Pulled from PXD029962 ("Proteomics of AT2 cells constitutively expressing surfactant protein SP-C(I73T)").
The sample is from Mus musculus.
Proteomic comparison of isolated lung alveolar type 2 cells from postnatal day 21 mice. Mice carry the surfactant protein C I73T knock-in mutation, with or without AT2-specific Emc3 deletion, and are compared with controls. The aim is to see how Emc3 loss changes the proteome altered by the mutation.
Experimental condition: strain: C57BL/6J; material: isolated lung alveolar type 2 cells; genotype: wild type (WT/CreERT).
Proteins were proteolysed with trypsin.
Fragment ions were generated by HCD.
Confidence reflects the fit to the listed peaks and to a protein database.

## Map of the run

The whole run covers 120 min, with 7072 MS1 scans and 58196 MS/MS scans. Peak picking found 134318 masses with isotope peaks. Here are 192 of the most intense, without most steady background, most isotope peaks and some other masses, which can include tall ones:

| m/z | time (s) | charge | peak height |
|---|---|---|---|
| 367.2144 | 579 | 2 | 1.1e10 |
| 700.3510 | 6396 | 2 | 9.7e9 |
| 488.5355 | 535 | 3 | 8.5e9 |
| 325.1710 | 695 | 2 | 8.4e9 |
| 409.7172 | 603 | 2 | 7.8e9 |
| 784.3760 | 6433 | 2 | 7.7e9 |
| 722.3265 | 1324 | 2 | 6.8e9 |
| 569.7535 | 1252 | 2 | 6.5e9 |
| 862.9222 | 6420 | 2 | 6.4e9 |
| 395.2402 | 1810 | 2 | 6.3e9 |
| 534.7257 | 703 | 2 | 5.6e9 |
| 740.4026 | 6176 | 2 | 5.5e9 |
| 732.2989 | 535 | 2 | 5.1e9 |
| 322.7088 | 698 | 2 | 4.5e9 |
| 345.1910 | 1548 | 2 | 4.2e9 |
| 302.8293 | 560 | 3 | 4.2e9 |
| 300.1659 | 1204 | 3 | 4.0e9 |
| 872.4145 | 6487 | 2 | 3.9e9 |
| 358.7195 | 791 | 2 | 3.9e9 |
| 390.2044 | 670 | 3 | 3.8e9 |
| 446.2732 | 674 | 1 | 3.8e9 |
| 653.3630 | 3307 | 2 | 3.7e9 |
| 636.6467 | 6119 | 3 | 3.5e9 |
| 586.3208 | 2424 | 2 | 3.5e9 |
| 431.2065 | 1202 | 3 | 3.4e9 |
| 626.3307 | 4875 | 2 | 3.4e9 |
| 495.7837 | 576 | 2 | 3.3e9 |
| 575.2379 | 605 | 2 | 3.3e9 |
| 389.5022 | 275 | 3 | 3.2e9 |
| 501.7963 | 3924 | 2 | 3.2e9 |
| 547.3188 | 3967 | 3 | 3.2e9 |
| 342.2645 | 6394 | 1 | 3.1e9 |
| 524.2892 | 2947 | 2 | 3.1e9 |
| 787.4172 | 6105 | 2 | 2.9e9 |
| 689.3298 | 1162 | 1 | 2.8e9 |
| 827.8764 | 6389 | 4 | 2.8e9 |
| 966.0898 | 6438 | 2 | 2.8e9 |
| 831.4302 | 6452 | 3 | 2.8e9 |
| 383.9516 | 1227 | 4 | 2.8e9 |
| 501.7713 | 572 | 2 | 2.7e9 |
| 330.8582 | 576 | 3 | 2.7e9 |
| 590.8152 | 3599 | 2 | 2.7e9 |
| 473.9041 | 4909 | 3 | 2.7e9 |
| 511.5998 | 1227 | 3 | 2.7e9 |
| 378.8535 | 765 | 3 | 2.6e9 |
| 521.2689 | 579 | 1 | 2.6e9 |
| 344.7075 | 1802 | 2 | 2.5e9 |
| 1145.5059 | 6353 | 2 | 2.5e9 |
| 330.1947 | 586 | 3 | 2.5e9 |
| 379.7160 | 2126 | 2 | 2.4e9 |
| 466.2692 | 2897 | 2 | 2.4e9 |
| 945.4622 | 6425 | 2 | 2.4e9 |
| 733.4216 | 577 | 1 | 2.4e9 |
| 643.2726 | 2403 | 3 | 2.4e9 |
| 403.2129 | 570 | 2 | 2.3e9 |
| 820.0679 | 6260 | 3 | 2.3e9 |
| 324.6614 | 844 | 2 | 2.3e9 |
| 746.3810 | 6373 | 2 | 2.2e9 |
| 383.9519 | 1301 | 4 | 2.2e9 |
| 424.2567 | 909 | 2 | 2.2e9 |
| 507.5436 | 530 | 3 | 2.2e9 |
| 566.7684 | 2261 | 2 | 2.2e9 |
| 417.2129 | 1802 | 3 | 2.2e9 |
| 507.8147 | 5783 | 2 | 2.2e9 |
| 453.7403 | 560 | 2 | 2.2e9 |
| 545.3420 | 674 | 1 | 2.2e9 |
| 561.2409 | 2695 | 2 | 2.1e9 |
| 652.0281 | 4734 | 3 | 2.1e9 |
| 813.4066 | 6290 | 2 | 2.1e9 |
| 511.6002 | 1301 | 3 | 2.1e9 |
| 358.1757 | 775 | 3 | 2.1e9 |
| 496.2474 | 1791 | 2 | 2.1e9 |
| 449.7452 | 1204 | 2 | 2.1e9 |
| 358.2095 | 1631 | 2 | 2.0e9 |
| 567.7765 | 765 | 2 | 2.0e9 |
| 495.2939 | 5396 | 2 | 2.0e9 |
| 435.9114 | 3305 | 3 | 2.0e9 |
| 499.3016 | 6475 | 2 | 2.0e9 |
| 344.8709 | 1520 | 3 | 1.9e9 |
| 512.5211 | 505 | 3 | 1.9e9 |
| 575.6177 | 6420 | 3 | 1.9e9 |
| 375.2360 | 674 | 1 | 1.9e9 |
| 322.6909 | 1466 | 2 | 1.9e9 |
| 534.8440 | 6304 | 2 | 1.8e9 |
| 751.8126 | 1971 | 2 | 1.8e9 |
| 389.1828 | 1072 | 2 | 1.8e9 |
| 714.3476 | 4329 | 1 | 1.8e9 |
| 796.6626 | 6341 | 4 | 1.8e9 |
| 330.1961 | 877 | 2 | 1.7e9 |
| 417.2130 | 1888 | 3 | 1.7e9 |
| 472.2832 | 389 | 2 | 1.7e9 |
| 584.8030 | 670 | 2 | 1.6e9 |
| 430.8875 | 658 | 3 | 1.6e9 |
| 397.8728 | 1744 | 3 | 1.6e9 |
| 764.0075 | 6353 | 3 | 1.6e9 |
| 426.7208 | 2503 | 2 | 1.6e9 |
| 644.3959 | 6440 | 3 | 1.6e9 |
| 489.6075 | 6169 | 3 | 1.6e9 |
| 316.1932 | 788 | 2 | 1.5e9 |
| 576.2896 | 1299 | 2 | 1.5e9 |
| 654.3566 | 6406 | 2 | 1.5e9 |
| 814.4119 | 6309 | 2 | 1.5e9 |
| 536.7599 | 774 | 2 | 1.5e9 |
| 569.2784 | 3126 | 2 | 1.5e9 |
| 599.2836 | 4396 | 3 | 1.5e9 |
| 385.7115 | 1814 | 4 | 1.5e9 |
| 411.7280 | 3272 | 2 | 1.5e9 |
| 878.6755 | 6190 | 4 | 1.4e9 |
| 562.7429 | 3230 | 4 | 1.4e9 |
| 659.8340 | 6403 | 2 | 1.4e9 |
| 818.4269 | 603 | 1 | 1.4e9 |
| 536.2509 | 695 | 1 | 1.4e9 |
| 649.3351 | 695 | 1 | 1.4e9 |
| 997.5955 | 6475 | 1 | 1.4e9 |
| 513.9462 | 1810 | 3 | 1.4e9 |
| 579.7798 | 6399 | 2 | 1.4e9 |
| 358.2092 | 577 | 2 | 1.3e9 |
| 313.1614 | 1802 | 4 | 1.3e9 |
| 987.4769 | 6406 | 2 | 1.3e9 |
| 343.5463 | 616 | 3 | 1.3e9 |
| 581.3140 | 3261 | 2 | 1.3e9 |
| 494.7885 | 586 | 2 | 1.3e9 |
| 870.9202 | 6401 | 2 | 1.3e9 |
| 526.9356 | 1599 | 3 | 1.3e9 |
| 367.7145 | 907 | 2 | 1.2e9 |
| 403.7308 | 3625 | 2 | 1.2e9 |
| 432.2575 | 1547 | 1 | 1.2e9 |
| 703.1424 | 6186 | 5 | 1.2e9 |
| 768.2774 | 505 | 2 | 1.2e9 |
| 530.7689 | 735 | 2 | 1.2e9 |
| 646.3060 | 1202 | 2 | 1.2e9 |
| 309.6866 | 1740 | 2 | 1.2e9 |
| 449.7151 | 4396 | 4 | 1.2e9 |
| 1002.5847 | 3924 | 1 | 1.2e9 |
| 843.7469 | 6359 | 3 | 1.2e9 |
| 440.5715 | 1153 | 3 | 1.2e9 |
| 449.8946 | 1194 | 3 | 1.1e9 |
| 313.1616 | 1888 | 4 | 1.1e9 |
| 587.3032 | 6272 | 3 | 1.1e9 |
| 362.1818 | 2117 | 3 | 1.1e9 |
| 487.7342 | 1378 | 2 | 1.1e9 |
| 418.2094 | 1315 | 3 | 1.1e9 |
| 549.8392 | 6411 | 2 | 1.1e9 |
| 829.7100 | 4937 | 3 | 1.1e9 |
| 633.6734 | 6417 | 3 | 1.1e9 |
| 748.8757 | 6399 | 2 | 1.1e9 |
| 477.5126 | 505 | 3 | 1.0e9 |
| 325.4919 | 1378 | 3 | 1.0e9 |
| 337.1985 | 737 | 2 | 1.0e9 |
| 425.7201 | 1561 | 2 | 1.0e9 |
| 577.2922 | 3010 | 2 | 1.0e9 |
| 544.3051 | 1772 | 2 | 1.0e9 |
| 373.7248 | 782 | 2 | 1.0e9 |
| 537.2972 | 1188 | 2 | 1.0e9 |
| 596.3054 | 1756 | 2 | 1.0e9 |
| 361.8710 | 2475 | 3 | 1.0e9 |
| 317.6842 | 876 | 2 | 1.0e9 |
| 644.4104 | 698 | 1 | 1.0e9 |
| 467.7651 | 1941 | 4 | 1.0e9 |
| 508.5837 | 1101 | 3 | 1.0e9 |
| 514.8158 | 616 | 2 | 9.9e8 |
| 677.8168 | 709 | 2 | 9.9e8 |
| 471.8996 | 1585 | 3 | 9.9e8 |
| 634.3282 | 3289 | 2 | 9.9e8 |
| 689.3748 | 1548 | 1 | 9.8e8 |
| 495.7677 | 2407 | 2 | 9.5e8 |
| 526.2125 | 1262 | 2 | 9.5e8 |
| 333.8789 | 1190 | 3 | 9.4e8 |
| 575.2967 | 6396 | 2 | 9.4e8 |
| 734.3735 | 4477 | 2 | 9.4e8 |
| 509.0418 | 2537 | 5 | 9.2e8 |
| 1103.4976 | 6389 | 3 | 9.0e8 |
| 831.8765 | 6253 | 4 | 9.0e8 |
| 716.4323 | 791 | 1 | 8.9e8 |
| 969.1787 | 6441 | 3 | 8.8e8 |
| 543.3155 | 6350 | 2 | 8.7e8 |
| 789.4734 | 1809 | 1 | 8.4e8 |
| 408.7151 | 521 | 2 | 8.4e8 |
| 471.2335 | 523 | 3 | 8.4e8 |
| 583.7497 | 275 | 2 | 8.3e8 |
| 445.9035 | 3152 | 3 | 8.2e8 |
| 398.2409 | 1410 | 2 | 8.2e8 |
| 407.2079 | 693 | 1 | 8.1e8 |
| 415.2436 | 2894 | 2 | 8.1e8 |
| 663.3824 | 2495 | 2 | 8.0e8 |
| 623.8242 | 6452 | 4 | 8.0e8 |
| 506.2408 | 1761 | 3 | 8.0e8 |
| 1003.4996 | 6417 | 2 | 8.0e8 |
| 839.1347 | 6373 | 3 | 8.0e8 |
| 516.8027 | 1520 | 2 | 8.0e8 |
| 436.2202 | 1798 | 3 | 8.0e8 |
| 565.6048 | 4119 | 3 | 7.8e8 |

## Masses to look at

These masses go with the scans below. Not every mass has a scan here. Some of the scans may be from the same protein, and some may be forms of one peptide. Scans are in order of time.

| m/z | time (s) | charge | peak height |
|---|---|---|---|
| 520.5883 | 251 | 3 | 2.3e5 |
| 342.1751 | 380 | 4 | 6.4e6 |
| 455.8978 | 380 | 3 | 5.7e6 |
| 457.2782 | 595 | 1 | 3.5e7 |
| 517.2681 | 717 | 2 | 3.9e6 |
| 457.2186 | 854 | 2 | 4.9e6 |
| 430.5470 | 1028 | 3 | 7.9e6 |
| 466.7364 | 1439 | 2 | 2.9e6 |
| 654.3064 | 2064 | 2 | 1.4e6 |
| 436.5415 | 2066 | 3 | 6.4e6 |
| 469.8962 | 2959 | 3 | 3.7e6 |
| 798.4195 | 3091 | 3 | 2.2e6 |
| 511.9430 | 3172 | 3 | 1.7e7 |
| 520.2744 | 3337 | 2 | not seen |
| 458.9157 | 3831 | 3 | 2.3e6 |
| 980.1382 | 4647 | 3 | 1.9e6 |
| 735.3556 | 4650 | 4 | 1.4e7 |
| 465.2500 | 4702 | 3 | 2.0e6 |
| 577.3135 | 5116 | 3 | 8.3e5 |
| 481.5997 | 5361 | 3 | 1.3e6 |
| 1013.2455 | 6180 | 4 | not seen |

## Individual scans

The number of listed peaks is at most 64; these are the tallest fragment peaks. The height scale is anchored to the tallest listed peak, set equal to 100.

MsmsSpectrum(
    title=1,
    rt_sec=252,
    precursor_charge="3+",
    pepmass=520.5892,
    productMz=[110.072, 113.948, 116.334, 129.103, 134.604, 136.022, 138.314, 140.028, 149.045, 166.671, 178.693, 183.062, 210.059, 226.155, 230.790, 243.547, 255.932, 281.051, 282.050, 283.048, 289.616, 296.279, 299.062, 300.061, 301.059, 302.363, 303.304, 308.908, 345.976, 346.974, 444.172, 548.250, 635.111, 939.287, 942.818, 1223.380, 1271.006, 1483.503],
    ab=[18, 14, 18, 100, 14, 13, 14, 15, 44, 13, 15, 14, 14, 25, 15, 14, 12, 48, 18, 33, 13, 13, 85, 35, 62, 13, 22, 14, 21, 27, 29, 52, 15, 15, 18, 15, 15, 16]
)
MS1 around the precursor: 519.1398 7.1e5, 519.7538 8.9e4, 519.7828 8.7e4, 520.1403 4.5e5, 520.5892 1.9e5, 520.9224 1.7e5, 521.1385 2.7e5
Peak annotations: 548.250 [y(5)+], 226.155 [b(2)+], 129.103 [y(1)-H2O+]
Leading candidate: KPPGSSDQSKPSC[Carbamidomethyl]GK, probability 60%
Source protein: DnaJ homolog subfamily B member 14 (Dnajb14, Q149L6), if the peptide is right

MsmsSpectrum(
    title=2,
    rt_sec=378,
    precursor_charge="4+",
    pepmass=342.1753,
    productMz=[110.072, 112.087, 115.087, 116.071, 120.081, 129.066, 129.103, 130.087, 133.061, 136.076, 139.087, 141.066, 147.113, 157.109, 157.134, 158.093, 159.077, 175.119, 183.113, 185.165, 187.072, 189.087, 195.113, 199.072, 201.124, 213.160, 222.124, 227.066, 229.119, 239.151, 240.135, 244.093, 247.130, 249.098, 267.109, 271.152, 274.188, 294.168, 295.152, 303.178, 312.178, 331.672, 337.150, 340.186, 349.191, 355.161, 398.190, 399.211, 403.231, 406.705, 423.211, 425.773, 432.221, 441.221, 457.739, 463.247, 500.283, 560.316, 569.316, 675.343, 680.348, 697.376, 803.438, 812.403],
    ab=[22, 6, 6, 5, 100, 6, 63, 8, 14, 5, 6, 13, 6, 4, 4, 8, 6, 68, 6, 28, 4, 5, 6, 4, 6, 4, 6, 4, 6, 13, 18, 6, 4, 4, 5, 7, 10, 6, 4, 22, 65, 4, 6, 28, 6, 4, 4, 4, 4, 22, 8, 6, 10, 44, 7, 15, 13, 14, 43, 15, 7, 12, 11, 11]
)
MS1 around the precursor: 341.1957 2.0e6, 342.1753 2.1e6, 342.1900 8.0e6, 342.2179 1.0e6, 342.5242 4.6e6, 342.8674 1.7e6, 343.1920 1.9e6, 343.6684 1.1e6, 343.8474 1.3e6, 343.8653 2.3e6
Peak annotations: 175.119 [y(1)+], 303.178 [y(2)+], 432.221 [y(3)+], 560.316 [y(4)+], 675.343 [y(5)+], 803.438 [y(6)+], 157.109 [y(1)-H2O+], 158.093 [y(1)-NH3+], 457.739 [y(7)-NH3++], 500.283 [internal-QKDK], 112.087 [R-NH3 immonium], 120.081 [F immonium]
Leading candidate: FADTQKDKEQR, probability 99%
Source protein: CUGBP Elav-like family member 2 (Celf2, Q9Z0H4)
Probable second peptide in the scan: VLDQKEHR, charge 3, m/z 342.19; its peaks: 213.160 [b(2)+], 312.178 [y(2)+], 441.221 [y(3)+], 569.316 [y(4)+], 697.376 [y(5)+], 812.403 [y(6)+]

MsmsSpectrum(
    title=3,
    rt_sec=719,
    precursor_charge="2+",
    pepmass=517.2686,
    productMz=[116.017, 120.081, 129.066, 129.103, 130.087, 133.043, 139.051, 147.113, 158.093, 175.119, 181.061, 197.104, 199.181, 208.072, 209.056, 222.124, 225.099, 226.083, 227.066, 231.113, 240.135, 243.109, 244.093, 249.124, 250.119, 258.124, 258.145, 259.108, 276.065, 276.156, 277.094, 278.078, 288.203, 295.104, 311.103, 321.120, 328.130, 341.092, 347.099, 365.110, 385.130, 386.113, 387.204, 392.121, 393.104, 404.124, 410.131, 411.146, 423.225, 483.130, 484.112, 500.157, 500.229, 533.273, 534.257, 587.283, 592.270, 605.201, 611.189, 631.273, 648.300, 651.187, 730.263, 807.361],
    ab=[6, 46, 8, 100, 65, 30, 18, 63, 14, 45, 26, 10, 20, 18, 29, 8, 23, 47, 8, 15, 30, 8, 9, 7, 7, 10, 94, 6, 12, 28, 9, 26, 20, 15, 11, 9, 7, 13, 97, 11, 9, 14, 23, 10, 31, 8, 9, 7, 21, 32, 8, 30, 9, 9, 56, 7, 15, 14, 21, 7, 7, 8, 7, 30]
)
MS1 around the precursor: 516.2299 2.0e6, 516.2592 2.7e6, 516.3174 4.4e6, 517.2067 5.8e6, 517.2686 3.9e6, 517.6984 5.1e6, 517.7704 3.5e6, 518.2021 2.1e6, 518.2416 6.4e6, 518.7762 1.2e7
Peak annotations: 175.119 [y(1)+], 592.270 [y(5)+], 807.361 [y(7)+], 158.093 [y(1)-NH3+], 199.181 [a(2)+]
Leading candidate: LLSQSESNR, probability 70%
Source protein: Centrosomal protein of 128 kDa (Cep128, Q8BI22), if the peptide is right

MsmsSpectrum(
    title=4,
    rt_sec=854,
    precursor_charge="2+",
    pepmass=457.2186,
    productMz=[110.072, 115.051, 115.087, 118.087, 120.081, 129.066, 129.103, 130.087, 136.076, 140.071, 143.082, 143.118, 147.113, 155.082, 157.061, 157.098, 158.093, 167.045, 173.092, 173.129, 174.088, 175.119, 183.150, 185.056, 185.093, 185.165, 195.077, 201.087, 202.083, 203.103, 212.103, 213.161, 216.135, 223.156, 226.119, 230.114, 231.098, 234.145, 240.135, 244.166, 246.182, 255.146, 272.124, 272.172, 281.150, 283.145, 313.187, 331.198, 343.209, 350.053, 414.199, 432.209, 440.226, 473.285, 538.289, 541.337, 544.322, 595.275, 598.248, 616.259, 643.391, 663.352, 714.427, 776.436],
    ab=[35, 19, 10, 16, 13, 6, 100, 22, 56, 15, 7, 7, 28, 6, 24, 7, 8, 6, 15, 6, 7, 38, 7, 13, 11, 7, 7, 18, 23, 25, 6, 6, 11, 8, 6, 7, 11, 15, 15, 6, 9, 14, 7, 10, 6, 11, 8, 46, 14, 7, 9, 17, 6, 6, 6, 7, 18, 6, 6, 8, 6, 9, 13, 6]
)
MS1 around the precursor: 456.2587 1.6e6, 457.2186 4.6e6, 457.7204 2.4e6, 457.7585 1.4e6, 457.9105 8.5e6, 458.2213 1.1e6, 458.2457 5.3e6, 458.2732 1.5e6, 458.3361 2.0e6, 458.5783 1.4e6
Peak annotations: 118.087 [y(1)+], 281.150 [y(2)+], 538.289 [y(4)+], 202.083 [b(2)+], 185.056 [b(2)-NH3+], 616.259 [b(6)-NH3+], 174.088 [a(2)+], 136.076 [Y immonium]
Leading candidate: SNSSKEYV, probability 90%
Source protein: Claudin-7 (Cldn7, Q9Z261)

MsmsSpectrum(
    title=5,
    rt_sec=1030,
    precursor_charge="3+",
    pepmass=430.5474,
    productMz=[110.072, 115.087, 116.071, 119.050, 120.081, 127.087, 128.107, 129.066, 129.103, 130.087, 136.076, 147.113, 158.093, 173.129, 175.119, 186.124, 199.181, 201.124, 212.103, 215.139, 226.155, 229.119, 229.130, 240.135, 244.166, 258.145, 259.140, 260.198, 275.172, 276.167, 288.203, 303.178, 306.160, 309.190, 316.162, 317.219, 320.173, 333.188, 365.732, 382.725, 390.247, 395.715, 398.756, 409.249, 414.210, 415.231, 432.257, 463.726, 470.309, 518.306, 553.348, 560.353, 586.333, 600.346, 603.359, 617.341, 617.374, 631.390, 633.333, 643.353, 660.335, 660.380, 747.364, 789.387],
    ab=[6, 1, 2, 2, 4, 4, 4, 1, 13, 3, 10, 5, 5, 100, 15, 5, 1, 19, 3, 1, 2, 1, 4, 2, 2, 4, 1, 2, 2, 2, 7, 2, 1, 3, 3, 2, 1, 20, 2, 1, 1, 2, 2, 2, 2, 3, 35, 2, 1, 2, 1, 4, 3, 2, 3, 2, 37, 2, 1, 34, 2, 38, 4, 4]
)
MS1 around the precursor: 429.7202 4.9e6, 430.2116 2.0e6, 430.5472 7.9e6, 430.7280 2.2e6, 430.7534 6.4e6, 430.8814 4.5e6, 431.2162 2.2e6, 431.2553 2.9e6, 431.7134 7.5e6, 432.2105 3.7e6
Peak annotations: 175.119 [y(1)+], 303.178 [y(2)+], 617.341 [y(5)+], 789.387 [y(7)+], 463.726 [y(8)++], 158.093 [y(1)-NH3+], 414.210 [y(3)-NH3+], 110.072 [H immonium], 136.076 [Y immonium]
Leading candidate: YSLHGDSVQQR, probability 90%
Source protein: Centrosomal protein of 128 kDa (Cep128, Q8BI22)

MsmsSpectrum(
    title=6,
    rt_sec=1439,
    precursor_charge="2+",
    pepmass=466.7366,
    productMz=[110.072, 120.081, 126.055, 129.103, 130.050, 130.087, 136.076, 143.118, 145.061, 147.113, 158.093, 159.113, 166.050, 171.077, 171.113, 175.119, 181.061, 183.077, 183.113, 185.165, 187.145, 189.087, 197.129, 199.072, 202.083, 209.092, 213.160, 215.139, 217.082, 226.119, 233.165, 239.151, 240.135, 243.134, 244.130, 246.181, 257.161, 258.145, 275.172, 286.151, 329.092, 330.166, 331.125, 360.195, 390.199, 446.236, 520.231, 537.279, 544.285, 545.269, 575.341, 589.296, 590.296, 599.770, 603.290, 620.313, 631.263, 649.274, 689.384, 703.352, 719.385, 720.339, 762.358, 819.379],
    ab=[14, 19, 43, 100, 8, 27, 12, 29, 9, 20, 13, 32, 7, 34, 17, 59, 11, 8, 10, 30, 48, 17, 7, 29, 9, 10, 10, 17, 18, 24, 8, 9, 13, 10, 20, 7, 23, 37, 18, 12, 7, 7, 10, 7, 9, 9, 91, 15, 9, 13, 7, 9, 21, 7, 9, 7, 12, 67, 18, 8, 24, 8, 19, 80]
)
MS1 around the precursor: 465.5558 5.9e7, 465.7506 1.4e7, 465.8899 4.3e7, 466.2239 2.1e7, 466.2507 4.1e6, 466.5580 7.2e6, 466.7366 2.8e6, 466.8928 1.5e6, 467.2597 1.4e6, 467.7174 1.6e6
Peak annotations: 175.119 [y(1)+], 520.231 [y(4)+], 649.274 [y(5)+], 762.358 [y(6)+], 819.379 [y(7)+], 171.113 [b(2)+], 158.093 [y(1)-NH3+], 286.151 [y(2)-NH3+], 631.263 [y(5)-H2O+], 143.118 [a(2)+]
Leading candidate: LGLEGC[Carbamidomethyl]QR, probability 99%
Source protein: Exosome complex component MTR3 (Exosc6, Q8BTW3)

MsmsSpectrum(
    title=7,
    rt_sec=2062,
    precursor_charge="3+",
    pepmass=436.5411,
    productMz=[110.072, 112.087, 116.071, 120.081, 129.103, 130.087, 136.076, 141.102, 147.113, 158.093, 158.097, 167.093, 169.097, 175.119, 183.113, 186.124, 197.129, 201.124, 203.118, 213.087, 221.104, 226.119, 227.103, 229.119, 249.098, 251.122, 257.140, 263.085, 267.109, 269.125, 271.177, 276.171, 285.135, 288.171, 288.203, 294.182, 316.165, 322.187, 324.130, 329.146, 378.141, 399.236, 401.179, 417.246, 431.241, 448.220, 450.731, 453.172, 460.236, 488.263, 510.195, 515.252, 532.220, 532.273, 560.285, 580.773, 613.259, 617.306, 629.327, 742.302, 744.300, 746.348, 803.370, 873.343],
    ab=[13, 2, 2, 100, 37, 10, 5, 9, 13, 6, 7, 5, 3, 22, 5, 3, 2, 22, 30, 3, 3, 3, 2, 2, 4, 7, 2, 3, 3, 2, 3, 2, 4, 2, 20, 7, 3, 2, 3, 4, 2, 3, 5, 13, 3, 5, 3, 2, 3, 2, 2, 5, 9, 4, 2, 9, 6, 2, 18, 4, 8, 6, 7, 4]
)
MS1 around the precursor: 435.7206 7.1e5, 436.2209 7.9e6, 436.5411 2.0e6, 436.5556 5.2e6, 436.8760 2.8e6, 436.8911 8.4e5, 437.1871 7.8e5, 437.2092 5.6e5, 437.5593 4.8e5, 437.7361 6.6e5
Peak annotations: 175.119 [y(1)+], 288.203 [y(2)+], 417.246 [y(3)+], 532.273 [y(4)+], 629.327 [y(5)+], 450.731 [y(7)++], 515.252 [y(8)++], 580.773 [y(9)++], 158.093 [y(1)-NH3+], 271.177 [y(2)-NH3+], 399.236 [y(3)-H2O+], 251.122 [a(2)+], 213.087 [internal-DP], 401.179 [internal-ERD], 532.220 [internal-MERD], 112.087 [R-NH3 immonium], 120.081 [F immonium]
Leading candidate: FMERDPDELR, probability 99%
Source protein: Ubiquitin carboxyl-terminal hydrolase isozyme L3 (Uchl3, Q9JKB1) (or a close relative)

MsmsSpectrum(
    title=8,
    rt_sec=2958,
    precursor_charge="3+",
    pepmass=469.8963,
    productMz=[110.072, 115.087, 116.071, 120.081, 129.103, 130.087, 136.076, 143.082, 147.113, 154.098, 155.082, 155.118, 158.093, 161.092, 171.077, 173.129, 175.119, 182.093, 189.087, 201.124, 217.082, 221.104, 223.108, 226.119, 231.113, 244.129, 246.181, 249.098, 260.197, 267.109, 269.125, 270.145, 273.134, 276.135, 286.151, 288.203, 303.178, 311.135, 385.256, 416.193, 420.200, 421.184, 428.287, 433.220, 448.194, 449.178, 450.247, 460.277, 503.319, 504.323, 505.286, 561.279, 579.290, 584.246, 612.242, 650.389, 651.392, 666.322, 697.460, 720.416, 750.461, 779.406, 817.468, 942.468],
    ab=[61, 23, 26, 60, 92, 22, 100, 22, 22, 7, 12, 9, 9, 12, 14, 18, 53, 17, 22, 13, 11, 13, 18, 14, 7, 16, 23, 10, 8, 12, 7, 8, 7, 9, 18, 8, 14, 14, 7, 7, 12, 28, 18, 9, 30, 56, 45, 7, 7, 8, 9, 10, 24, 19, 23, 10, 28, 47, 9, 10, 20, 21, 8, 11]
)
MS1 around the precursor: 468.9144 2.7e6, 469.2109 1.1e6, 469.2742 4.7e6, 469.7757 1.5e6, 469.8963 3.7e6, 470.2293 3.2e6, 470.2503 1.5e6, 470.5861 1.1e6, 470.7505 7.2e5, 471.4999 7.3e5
Peak annotations: 175.119 [y(1)+], 303.178 [y(2)+], 450.247 [y(3)+], 579.290 [y(4)+], 666.322 [y(5)+], 779.406 [y(6)+], 942.468 [y(7)+], 158.093 [y(1)-NH3+], 286.151 [y(2)-NH3+], 433.220 [y(3)-NH3+], 561.279 [y(4)-H2O+], 182.093 [b(2)-H2O+], 311.135 [b(3)-H2O+], 448.194 [b(4)-H2O+], 449.178 [b(4)-NH3+], 612.242 [b(5)-NH3+], 173.129 [internal-LS-CO], 189.087 [internal-SE-CO], 201.124 [internal-LS], 217.082 [internal-SE], 249.098 [internal-EH-H2O], 267.109 [internal-EH], 276.135 [internal-FQ], 110.072 [H immonium], 120.081 [F immonium], 136.076 [Y immonium]
Leading candidate: QAEHYLSEFQR, probability 99%
Source protein: Centrosomal protein of 128 kDa (Cep128, Q8BI22)

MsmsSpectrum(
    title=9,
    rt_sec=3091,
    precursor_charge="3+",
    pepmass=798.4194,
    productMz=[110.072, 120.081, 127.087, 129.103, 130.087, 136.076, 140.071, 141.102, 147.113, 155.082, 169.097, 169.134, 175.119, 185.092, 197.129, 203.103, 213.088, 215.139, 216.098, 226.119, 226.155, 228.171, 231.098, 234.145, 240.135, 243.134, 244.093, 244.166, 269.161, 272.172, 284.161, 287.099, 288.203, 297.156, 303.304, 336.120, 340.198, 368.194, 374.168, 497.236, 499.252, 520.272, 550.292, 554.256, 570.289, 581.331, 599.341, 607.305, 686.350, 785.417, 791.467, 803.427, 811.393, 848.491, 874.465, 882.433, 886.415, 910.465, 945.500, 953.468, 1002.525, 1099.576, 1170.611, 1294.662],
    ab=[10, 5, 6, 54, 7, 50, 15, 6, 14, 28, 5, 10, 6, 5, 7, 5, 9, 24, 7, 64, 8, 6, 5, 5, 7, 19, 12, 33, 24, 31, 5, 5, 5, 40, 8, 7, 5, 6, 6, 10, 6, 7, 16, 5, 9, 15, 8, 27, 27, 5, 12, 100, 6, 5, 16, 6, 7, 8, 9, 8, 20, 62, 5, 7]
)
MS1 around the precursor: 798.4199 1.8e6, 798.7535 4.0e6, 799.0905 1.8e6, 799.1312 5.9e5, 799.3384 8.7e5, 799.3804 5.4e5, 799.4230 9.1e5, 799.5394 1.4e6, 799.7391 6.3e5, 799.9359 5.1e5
Peak annotations: 147.113 [y(1)+], 234.145 [y(2)+], 520.272 [y(6)+], 607.305 [y(7)+], 803.427 [y(9)+], 874.465 [y(10)+], 945.500 [y(11)+], 1002.525 [y(12)+], 1099.576 [y(13)+], 550.292 [y(13)++], 1170.611 [y(14)+], 243.134 [b(2)+], 599.341 [b(5)+], 1294.662 [b(13)+], 129.103 [y(1)-H2O+], 130.087 [y(1)-NH3+], 785.417 [y(9)-H2O+], 953.468 [y(22)-H2O++], 581.331 [b(5)-H2O+], 791.467 [b(7)-H2O+], 848.491 [b(8)-H2O+], 215.139 [a(2)+], 216.098 [internal-GSA], 226.119 [internal-APG], 240.135 [internal-AAP], 244.093 [internal-DGA], 284.161 [internal-PVS], 287.099 [internal-GND], 297.156 [internal-GAAP], 497.236 [internal-PLGND], 499.252 [internal-PVSGSA], 554.256 [internal-PLGNDG]
Leading candidate: ELVKEPLGNDGAAPGAAPVSGSAASK, probability 90%
Source protein: Vacuolar protein sorting-associated protein 11 homolog (Vps11, Q91W86)

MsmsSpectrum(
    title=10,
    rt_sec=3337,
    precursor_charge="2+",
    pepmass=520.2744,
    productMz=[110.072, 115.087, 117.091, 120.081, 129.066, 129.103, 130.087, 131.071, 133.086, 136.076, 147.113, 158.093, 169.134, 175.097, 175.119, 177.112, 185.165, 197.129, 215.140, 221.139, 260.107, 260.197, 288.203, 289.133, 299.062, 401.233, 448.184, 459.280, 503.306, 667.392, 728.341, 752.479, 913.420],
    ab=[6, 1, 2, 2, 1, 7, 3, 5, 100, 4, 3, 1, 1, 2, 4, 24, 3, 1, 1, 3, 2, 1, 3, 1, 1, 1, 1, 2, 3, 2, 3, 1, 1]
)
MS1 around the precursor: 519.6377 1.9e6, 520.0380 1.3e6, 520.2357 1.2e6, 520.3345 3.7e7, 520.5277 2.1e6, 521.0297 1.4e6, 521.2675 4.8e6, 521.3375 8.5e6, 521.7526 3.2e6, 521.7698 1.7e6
Peak annotations: -
Leading candidate: unknown

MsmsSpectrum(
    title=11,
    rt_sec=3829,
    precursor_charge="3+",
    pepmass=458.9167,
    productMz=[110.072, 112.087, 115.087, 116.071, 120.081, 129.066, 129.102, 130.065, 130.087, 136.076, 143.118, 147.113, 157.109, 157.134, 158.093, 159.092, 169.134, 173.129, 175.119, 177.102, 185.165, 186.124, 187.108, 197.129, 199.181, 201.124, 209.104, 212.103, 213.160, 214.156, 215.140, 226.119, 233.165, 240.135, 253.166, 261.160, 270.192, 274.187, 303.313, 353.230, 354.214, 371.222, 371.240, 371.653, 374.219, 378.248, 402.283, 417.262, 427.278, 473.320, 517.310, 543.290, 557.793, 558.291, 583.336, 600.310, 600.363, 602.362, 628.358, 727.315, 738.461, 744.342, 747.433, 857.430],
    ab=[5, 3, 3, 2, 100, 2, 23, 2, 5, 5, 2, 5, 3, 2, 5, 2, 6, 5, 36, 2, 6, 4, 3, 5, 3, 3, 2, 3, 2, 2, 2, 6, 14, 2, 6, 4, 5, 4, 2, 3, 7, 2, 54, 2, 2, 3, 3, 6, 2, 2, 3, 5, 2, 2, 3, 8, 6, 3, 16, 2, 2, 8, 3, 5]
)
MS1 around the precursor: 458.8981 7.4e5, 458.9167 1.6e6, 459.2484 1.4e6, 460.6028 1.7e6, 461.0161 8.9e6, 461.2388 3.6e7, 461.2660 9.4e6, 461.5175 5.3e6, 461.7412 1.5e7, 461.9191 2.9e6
Peak annotations: 175.119 [y(1)+], 274.187 [y(2)+], 371.240 [y(3)+], 186.124 [y(3)++], 543.290 [y(5)+], 600.310 [y(6)+], 557.793 [y(10)++], 261.160 [b(2)+], 417.262 [b(3)+], 628.358 [b(5)+], 157.109 [y(1)-H2O+], 158.093 [y(1)-NH3+], 353.230 [y(3)-H2O+], 354.214 [y(3)-NH3+], 233.165 [a(2)+], 600.363 [a(5)+], 169.134 [internal-PV-CO], 197.129 [internal-PV], 212.103 [internal-PN], 270.192 [internal-LR], 112.087 [R-NH3 immonium], 120.081 [F immonium], 558.291 [y(10)++ iso1]
Leading candidate: FLRPNFGGDPVR, probability 99%
Source protein: Gamma-aminobutyric acid receptor subunit pi (Gabrp, Q8QZW7)

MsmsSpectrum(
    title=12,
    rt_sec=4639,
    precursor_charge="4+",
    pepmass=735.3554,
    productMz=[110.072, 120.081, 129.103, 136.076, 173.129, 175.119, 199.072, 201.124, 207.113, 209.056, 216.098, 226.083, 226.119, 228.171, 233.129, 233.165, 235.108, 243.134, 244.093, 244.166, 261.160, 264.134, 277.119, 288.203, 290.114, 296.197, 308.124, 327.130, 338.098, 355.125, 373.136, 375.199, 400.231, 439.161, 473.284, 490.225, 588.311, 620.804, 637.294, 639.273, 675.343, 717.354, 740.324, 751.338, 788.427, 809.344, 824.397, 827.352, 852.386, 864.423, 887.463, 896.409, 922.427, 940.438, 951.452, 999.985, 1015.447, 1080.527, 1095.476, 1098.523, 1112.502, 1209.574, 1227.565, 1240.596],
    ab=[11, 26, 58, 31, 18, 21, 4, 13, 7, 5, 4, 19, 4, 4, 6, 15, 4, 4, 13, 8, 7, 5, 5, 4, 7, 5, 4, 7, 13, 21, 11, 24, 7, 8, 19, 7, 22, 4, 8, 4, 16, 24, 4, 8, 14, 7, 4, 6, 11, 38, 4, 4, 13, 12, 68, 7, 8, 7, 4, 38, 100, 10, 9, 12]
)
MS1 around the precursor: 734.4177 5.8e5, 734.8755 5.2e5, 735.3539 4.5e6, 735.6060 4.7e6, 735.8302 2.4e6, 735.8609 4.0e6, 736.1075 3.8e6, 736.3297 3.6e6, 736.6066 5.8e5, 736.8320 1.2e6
Peak annotations: 175.119 [y(1)+], 375.199 [y(3)+], 490.225 [y(4)+], 637.294 [y(5)+], 751.338 [y(6)+], 852.386 [y(7)+], 1015.447 [y(8)+], 1112.502 [y(9)+], 1240.596 [y(10)+], 620.804 [y(10)++], 951.452 [y(17)++], 999.985 [y(18)++], 201.124 [b(2)+], 940.438 [b(9)+], 1095.476 [y(9)-NH3+], 296.197 [b(3)-H2O+], 922.427 [b(9)-H2O+], 173.129 [a(2)+], 207.113 [internal-AY-CO], 216.098 [internal-TN], 228.171 [internal-VK], 235.108 [internal-AY], 243.134 [internal-LE], 290.114 [internal-YGS-H2O], 308.124 [internal-YGS], 439.161 [internal-EGDH], 110.072 [H immonium], 120.081 [F immonium], 136.076 [Y immonium]
Leading candidate: LSLEGDHSTPPSAYGSVKPYTNFDAER, probability 90%
Source protein: Annexin A2 (Anxa2, P07356)
Probable second peptide in the scan: ENEFSFEDNAIR, charge 2, m/z 735.83; its peaks: 244.093 [b(2)+], 288.203 [y(2)+], 373.136 [b(3)+], 473.284 [y(4)+], 588.311 [y(5)+], 717.354 [y(6)+], 864.423 [y(7)+], 1098.523 [y(9)+], 1227.565 [y(10)+]

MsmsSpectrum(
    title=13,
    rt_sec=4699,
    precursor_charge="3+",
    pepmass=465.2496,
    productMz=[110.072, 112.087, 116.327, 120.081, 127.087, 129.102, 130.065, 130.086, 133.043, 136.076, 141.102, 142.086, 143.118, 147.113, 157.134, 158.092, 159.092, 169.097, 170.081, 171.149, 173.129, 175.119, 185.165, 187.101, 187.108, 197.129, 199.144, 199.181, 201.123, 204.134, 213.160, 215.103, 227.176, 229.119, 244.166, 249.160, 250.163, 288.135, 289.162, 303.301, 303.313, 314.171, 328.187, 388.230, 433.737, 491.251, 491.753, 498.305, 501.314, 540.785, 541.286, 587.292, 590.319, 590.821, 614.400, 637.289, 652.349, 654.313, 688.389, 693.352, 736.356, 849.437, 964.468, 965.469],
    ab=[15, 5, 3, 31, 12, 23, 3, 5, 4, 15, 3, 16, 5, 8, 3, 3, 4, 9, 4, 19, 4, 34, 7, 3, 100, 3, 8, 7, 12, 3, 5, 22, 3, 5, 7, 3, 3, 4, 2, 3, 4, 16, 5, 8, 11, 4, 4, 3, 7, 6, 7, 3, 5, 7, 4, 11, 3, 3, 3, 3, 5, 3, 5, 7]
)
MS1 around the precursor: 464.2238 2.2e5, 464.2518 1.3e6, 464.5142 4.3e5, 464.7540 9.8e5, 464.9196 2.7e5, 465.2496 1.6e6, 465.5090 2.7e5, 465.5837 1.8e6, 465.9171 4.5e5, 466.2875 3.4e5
Peak annotations: 175.119 [y(1)+], 654.313 [y(4)+], 433.737 [y(6)++], 491.251 [y(7)++], 540.785 [y(8)++], 590.319 [y(9)++], 215.103 [b(2)+], 314.171 [b(3)+], 158.092 [y(1)-NH3+], 637.289 [y(4)-NH3+], 736.356 [y(5)-NH3+], 849.437 [y(6)-NH3+], 964.468 [y(7)-NH3+], 187.108 [a(2)+], 171.149 [internal-VV-CO], 185.165 [internal-LV-CO], 199.144 [internal-VV], 201.123 [internal-DL-CO], 213.160 [internal-LV], 229.119 [internal-DL], 328.187 [internal-VDL], 112.087 [R-NH3 immonium], 133.043 [C(cam) immonium], 136.076 [Y immonium], 491.753 [y(7)++ iso1], 541.286 [y(8)++ iso1], 590.821 [y(9)++ iso1]
Leading candidate: DVVVDLVC[Carbamidomethyl]YRR, probability 99%
Source protein: 2-oxoglutarate dehydrogenase complex component E1 (Ogdh, Q60597)

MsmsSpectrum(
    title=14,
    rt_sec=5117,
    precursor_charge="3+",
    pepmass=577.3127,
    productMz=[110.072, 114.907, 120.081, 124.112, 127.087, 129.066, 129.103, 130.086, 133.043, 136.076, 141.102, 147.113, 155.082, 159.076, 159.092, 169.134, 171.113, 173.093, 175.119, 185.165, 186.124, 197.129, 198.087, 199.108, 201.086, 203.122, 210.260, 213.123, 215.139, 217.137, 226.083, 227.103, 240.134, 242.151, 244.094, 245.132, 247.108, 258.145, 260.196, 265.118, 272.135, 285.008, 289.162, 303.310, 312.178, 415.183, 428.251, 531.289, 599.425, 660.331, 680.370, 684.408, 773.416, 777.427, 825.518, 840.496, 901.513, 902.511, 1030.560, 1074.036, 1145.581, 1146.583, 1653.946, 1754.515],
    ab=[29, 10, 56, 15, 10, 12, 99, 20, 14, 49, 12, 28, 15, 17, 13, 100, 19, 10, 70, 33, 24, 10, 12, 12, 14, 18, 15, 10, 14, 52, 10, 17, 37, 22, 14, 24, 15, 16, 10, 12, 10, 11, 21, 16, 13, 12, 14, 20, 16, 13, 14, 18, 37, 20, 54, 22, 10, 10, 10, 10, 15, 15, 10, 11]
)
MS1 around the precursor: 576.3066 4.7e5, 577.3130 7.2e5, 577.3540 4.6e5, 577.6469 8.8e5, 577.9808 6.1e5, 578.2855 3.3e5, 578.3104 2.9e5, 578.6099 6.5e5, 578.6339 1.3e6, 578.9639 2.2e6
Peak annotations: 175.119 [y(1)+], 289.162 [y(2)+], 531.289 [y(4)+], 660.331 [y(5)+], 773.416 [y(6)+], 901.513 [y(7)+], 1030.560 [y(8)+], 1145.581 [y(9)+], 245.132 [b(2)+], 272.135 [y(2)-NH3+], 217.137 [a(2)+], 902.511 [y(7)+ iso1], 1146.583 [y(9)+ iso1]
Leading candidate: LMVLQDEKLELENR, probability 99%
Source protein: Centrosomal protein of 83 kDa (Cep83, Q9D5R3)

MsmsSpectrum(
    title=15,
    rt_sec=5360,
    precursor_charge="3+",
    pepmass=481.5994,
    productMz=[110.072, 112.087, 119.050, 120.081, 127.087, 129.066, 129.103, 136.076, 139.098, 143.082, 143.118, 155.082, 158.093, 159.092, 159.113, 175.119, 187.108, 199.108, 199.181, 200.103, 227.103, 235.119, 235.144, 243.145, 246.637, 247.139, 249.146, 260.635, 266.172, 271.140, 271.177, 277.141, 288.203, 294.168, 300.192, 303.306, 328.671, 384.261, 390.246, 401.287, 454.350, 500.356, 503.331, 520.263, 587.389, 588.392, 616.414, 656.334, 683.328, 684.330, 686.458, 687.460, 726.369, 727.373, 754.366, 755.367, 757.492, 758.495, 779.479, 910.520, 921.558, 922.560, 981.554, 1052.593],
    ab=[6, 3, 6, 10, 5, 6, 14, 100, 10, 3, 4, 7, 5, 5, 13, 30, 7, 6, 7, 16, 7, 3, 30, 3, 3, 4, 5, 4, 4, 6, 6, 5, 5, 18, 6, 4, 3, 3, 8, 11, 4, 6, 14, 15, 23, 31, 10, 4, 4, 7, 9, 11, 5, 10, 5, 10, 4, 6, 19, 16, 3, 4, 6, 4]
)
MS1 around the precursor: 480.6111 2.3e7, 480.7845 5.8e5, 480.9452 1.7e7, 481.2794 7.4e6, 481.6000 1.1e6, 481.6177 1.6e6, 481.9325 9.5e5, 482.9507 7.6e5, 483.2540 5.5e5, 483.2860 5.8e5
Peak annotations: 175.119 [y(1)+], 390.246 [y(3)+], 503.331 [y(4)+], 616.414 [y(5)+], 779.479 [y(6)+], 910.520 [y(7)+], 981.554 [y(8)+], 1052.593 [y(9)+], 158.093 [y(1)-NH3+], 235.144 [a(2)+], 200.103 [internal-GAA], 271.140 [internal-GAAA], 112.087 [R-NH3 immonium], 136.076 [Y immonium]
Leading candidate: YVGAAAMYLISKR, probability 99%
Source protein: Prostaglandin E synthase 2 (Ptges2, Q8BWM0)
Probable second peptide in the scan: RHPEYAVSVLLR, charge 3, m/z 480.61; its peaks: 288.203 [y(2)+], 294.168 [b(2)+], 401.287 [y(3)+], 500.356 [y(4)+], 520.263 [b(4)+], 587.389 [y(5)+], 683.328 [b(5)+], 686.458 [y(6)+], 754.366 [b(6)+], 757.492 [y(7)+]

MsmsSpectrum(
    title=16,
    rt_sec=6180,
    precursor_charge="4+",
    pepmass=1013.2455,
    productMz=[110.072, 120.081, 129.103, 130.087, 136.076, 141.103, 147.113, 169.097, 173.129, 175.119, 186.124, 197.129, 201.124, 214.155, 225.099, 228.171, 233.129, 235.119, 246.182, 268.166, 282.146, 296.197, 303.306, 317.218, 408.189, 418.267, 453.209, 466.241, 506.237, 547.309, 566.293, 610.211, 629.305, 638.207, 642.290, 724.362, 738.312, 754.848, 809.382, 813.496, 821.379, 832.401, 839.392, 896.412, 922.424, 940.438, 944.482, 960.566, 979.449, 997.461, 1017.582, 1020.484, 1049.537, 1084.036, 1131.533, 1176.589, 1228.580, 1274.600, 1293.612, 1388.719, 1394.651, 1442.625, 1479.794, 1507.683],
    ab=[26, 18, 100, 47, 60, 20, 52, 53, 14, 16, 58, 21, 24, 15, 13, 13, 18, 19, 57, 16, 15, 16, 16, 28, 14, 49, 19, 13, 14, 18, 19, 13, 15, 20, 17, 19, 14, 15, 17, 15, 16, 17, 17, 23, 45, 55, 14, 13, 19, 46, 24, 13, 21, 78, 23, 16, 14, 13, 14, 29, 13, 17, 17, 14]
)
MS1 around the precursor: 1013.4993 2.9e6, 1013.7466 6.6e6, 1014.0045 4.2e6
Peak annotations: 147.113 [y(1)+], 246.182 [y(2)+], 317.218 [y(3)+], 418.267 [y(4)+], 547.309 [y(5)+], 1084.036 [y(19)++], 1176.589 [y(20)++], 201.124 [b(2)+], 839.392 [b(8)+], 940.438 [b(9)+], 129.103 [y(1)-H2O+], 130.087 [y(1)-NH3+], 228.171 [y(2)-H2O+], 296.197 [b(3)-H2O+], 821.379 [b(8)-H2O+], 922.424 [b(9)-H2O+], 1274.600 [b(13)-H2O+], 173.129 [a(2)+], 225.099 [internal-HS], 282.146 [internal-PPS], 738.312 [internal-PYTNFD], 110.072 [H immonium], 120.081 [F immonium], 136.076 [Y immonium]
Leading candidate: LSLEGDHSTPPSAYGSVK[Carbamidomethyl]PYTNFDAERDALNIETAVK, probability 35%
Source protein: Annexin A2 (Anxa2, P07356), if the peptide is right

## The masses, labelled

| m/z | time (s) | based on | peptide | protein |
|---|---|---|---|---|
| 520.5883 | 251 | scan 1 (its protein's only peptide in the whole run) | KPPGSSDQSKPSC[Carbamidomethyl]GK (uncertain) | Dnajb14, if the peptide is right (rests on one peptide) |
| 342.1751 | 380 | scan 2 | FADTQKDKEQR | Celf2 |
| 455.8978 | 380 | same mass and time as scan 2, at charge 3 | FADTQKDKEQR | Celf2 |
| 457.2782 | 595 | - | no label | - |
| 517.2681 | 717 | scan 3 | LLSQSESNR (uncertain) | Cep128, if the peptide is right |
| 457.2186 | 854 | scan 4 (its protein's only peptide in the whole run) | SNSSKEYV | Cldn7 (rests on one peptide) |
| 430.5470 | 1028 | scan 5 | YSLHGDSVQQR | Cep128 |
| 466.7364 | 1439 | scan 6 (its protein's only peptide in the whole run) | LGLEGC[Carbamidomethyl]QR | Exosc6 (rests on one peptide) |
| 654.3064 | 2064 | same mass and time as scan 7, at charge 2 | FMERDPDELR | Uchl3 (or a close relative) |
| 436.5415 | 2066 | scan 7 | FMERDPDELR | Uchl3 (or a close relative) |
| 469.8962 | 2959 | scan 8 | QAEHYLSEFQR | Cep128 |
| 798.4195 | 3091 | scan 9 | ELVKEPLGNDGAAPGAAPVSGSAASK | Vps11 |
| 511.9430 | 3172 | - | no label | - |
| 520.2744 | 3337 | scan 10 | no label | - |
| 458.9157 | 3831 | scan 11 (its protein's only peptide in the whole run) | FLRPNFGGDPVR | Gabrp (rests on one peptide) |
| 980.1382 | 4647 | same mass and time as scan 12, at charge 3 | LSLEGDHSTPPSAYGSVKPYTNFDAER | Anxa2 |
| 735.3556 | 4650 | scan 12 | LSLEGDHSTPPSAYGSVKPYTNFDAER | Anxa2 |
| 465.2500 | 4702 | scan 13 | DVVVDLVC[Carbamidomethyl]YRR | Ogdh |
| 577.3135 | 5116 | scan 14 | LMVLQDEKLELENR | Cep83 |
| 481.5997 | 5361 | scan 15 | YVGAAAMYLISKR | Ptges2 |
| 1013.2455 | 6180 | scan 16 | LSLEGDHSTPPSAYGSVK[Carbamidomethyl]PYTNFDAERDALNIETAVK (only a guess) | Anxa2, if the peptide is right |

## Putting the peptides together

- Scans 5 and 8: 2 peptides of Centrosomal protein of 128 kDa (Cep128, Q8BI22). These scans cover residues 456-466 and 1001-1011 of its 1102 residues. Scan 3 may belong here too.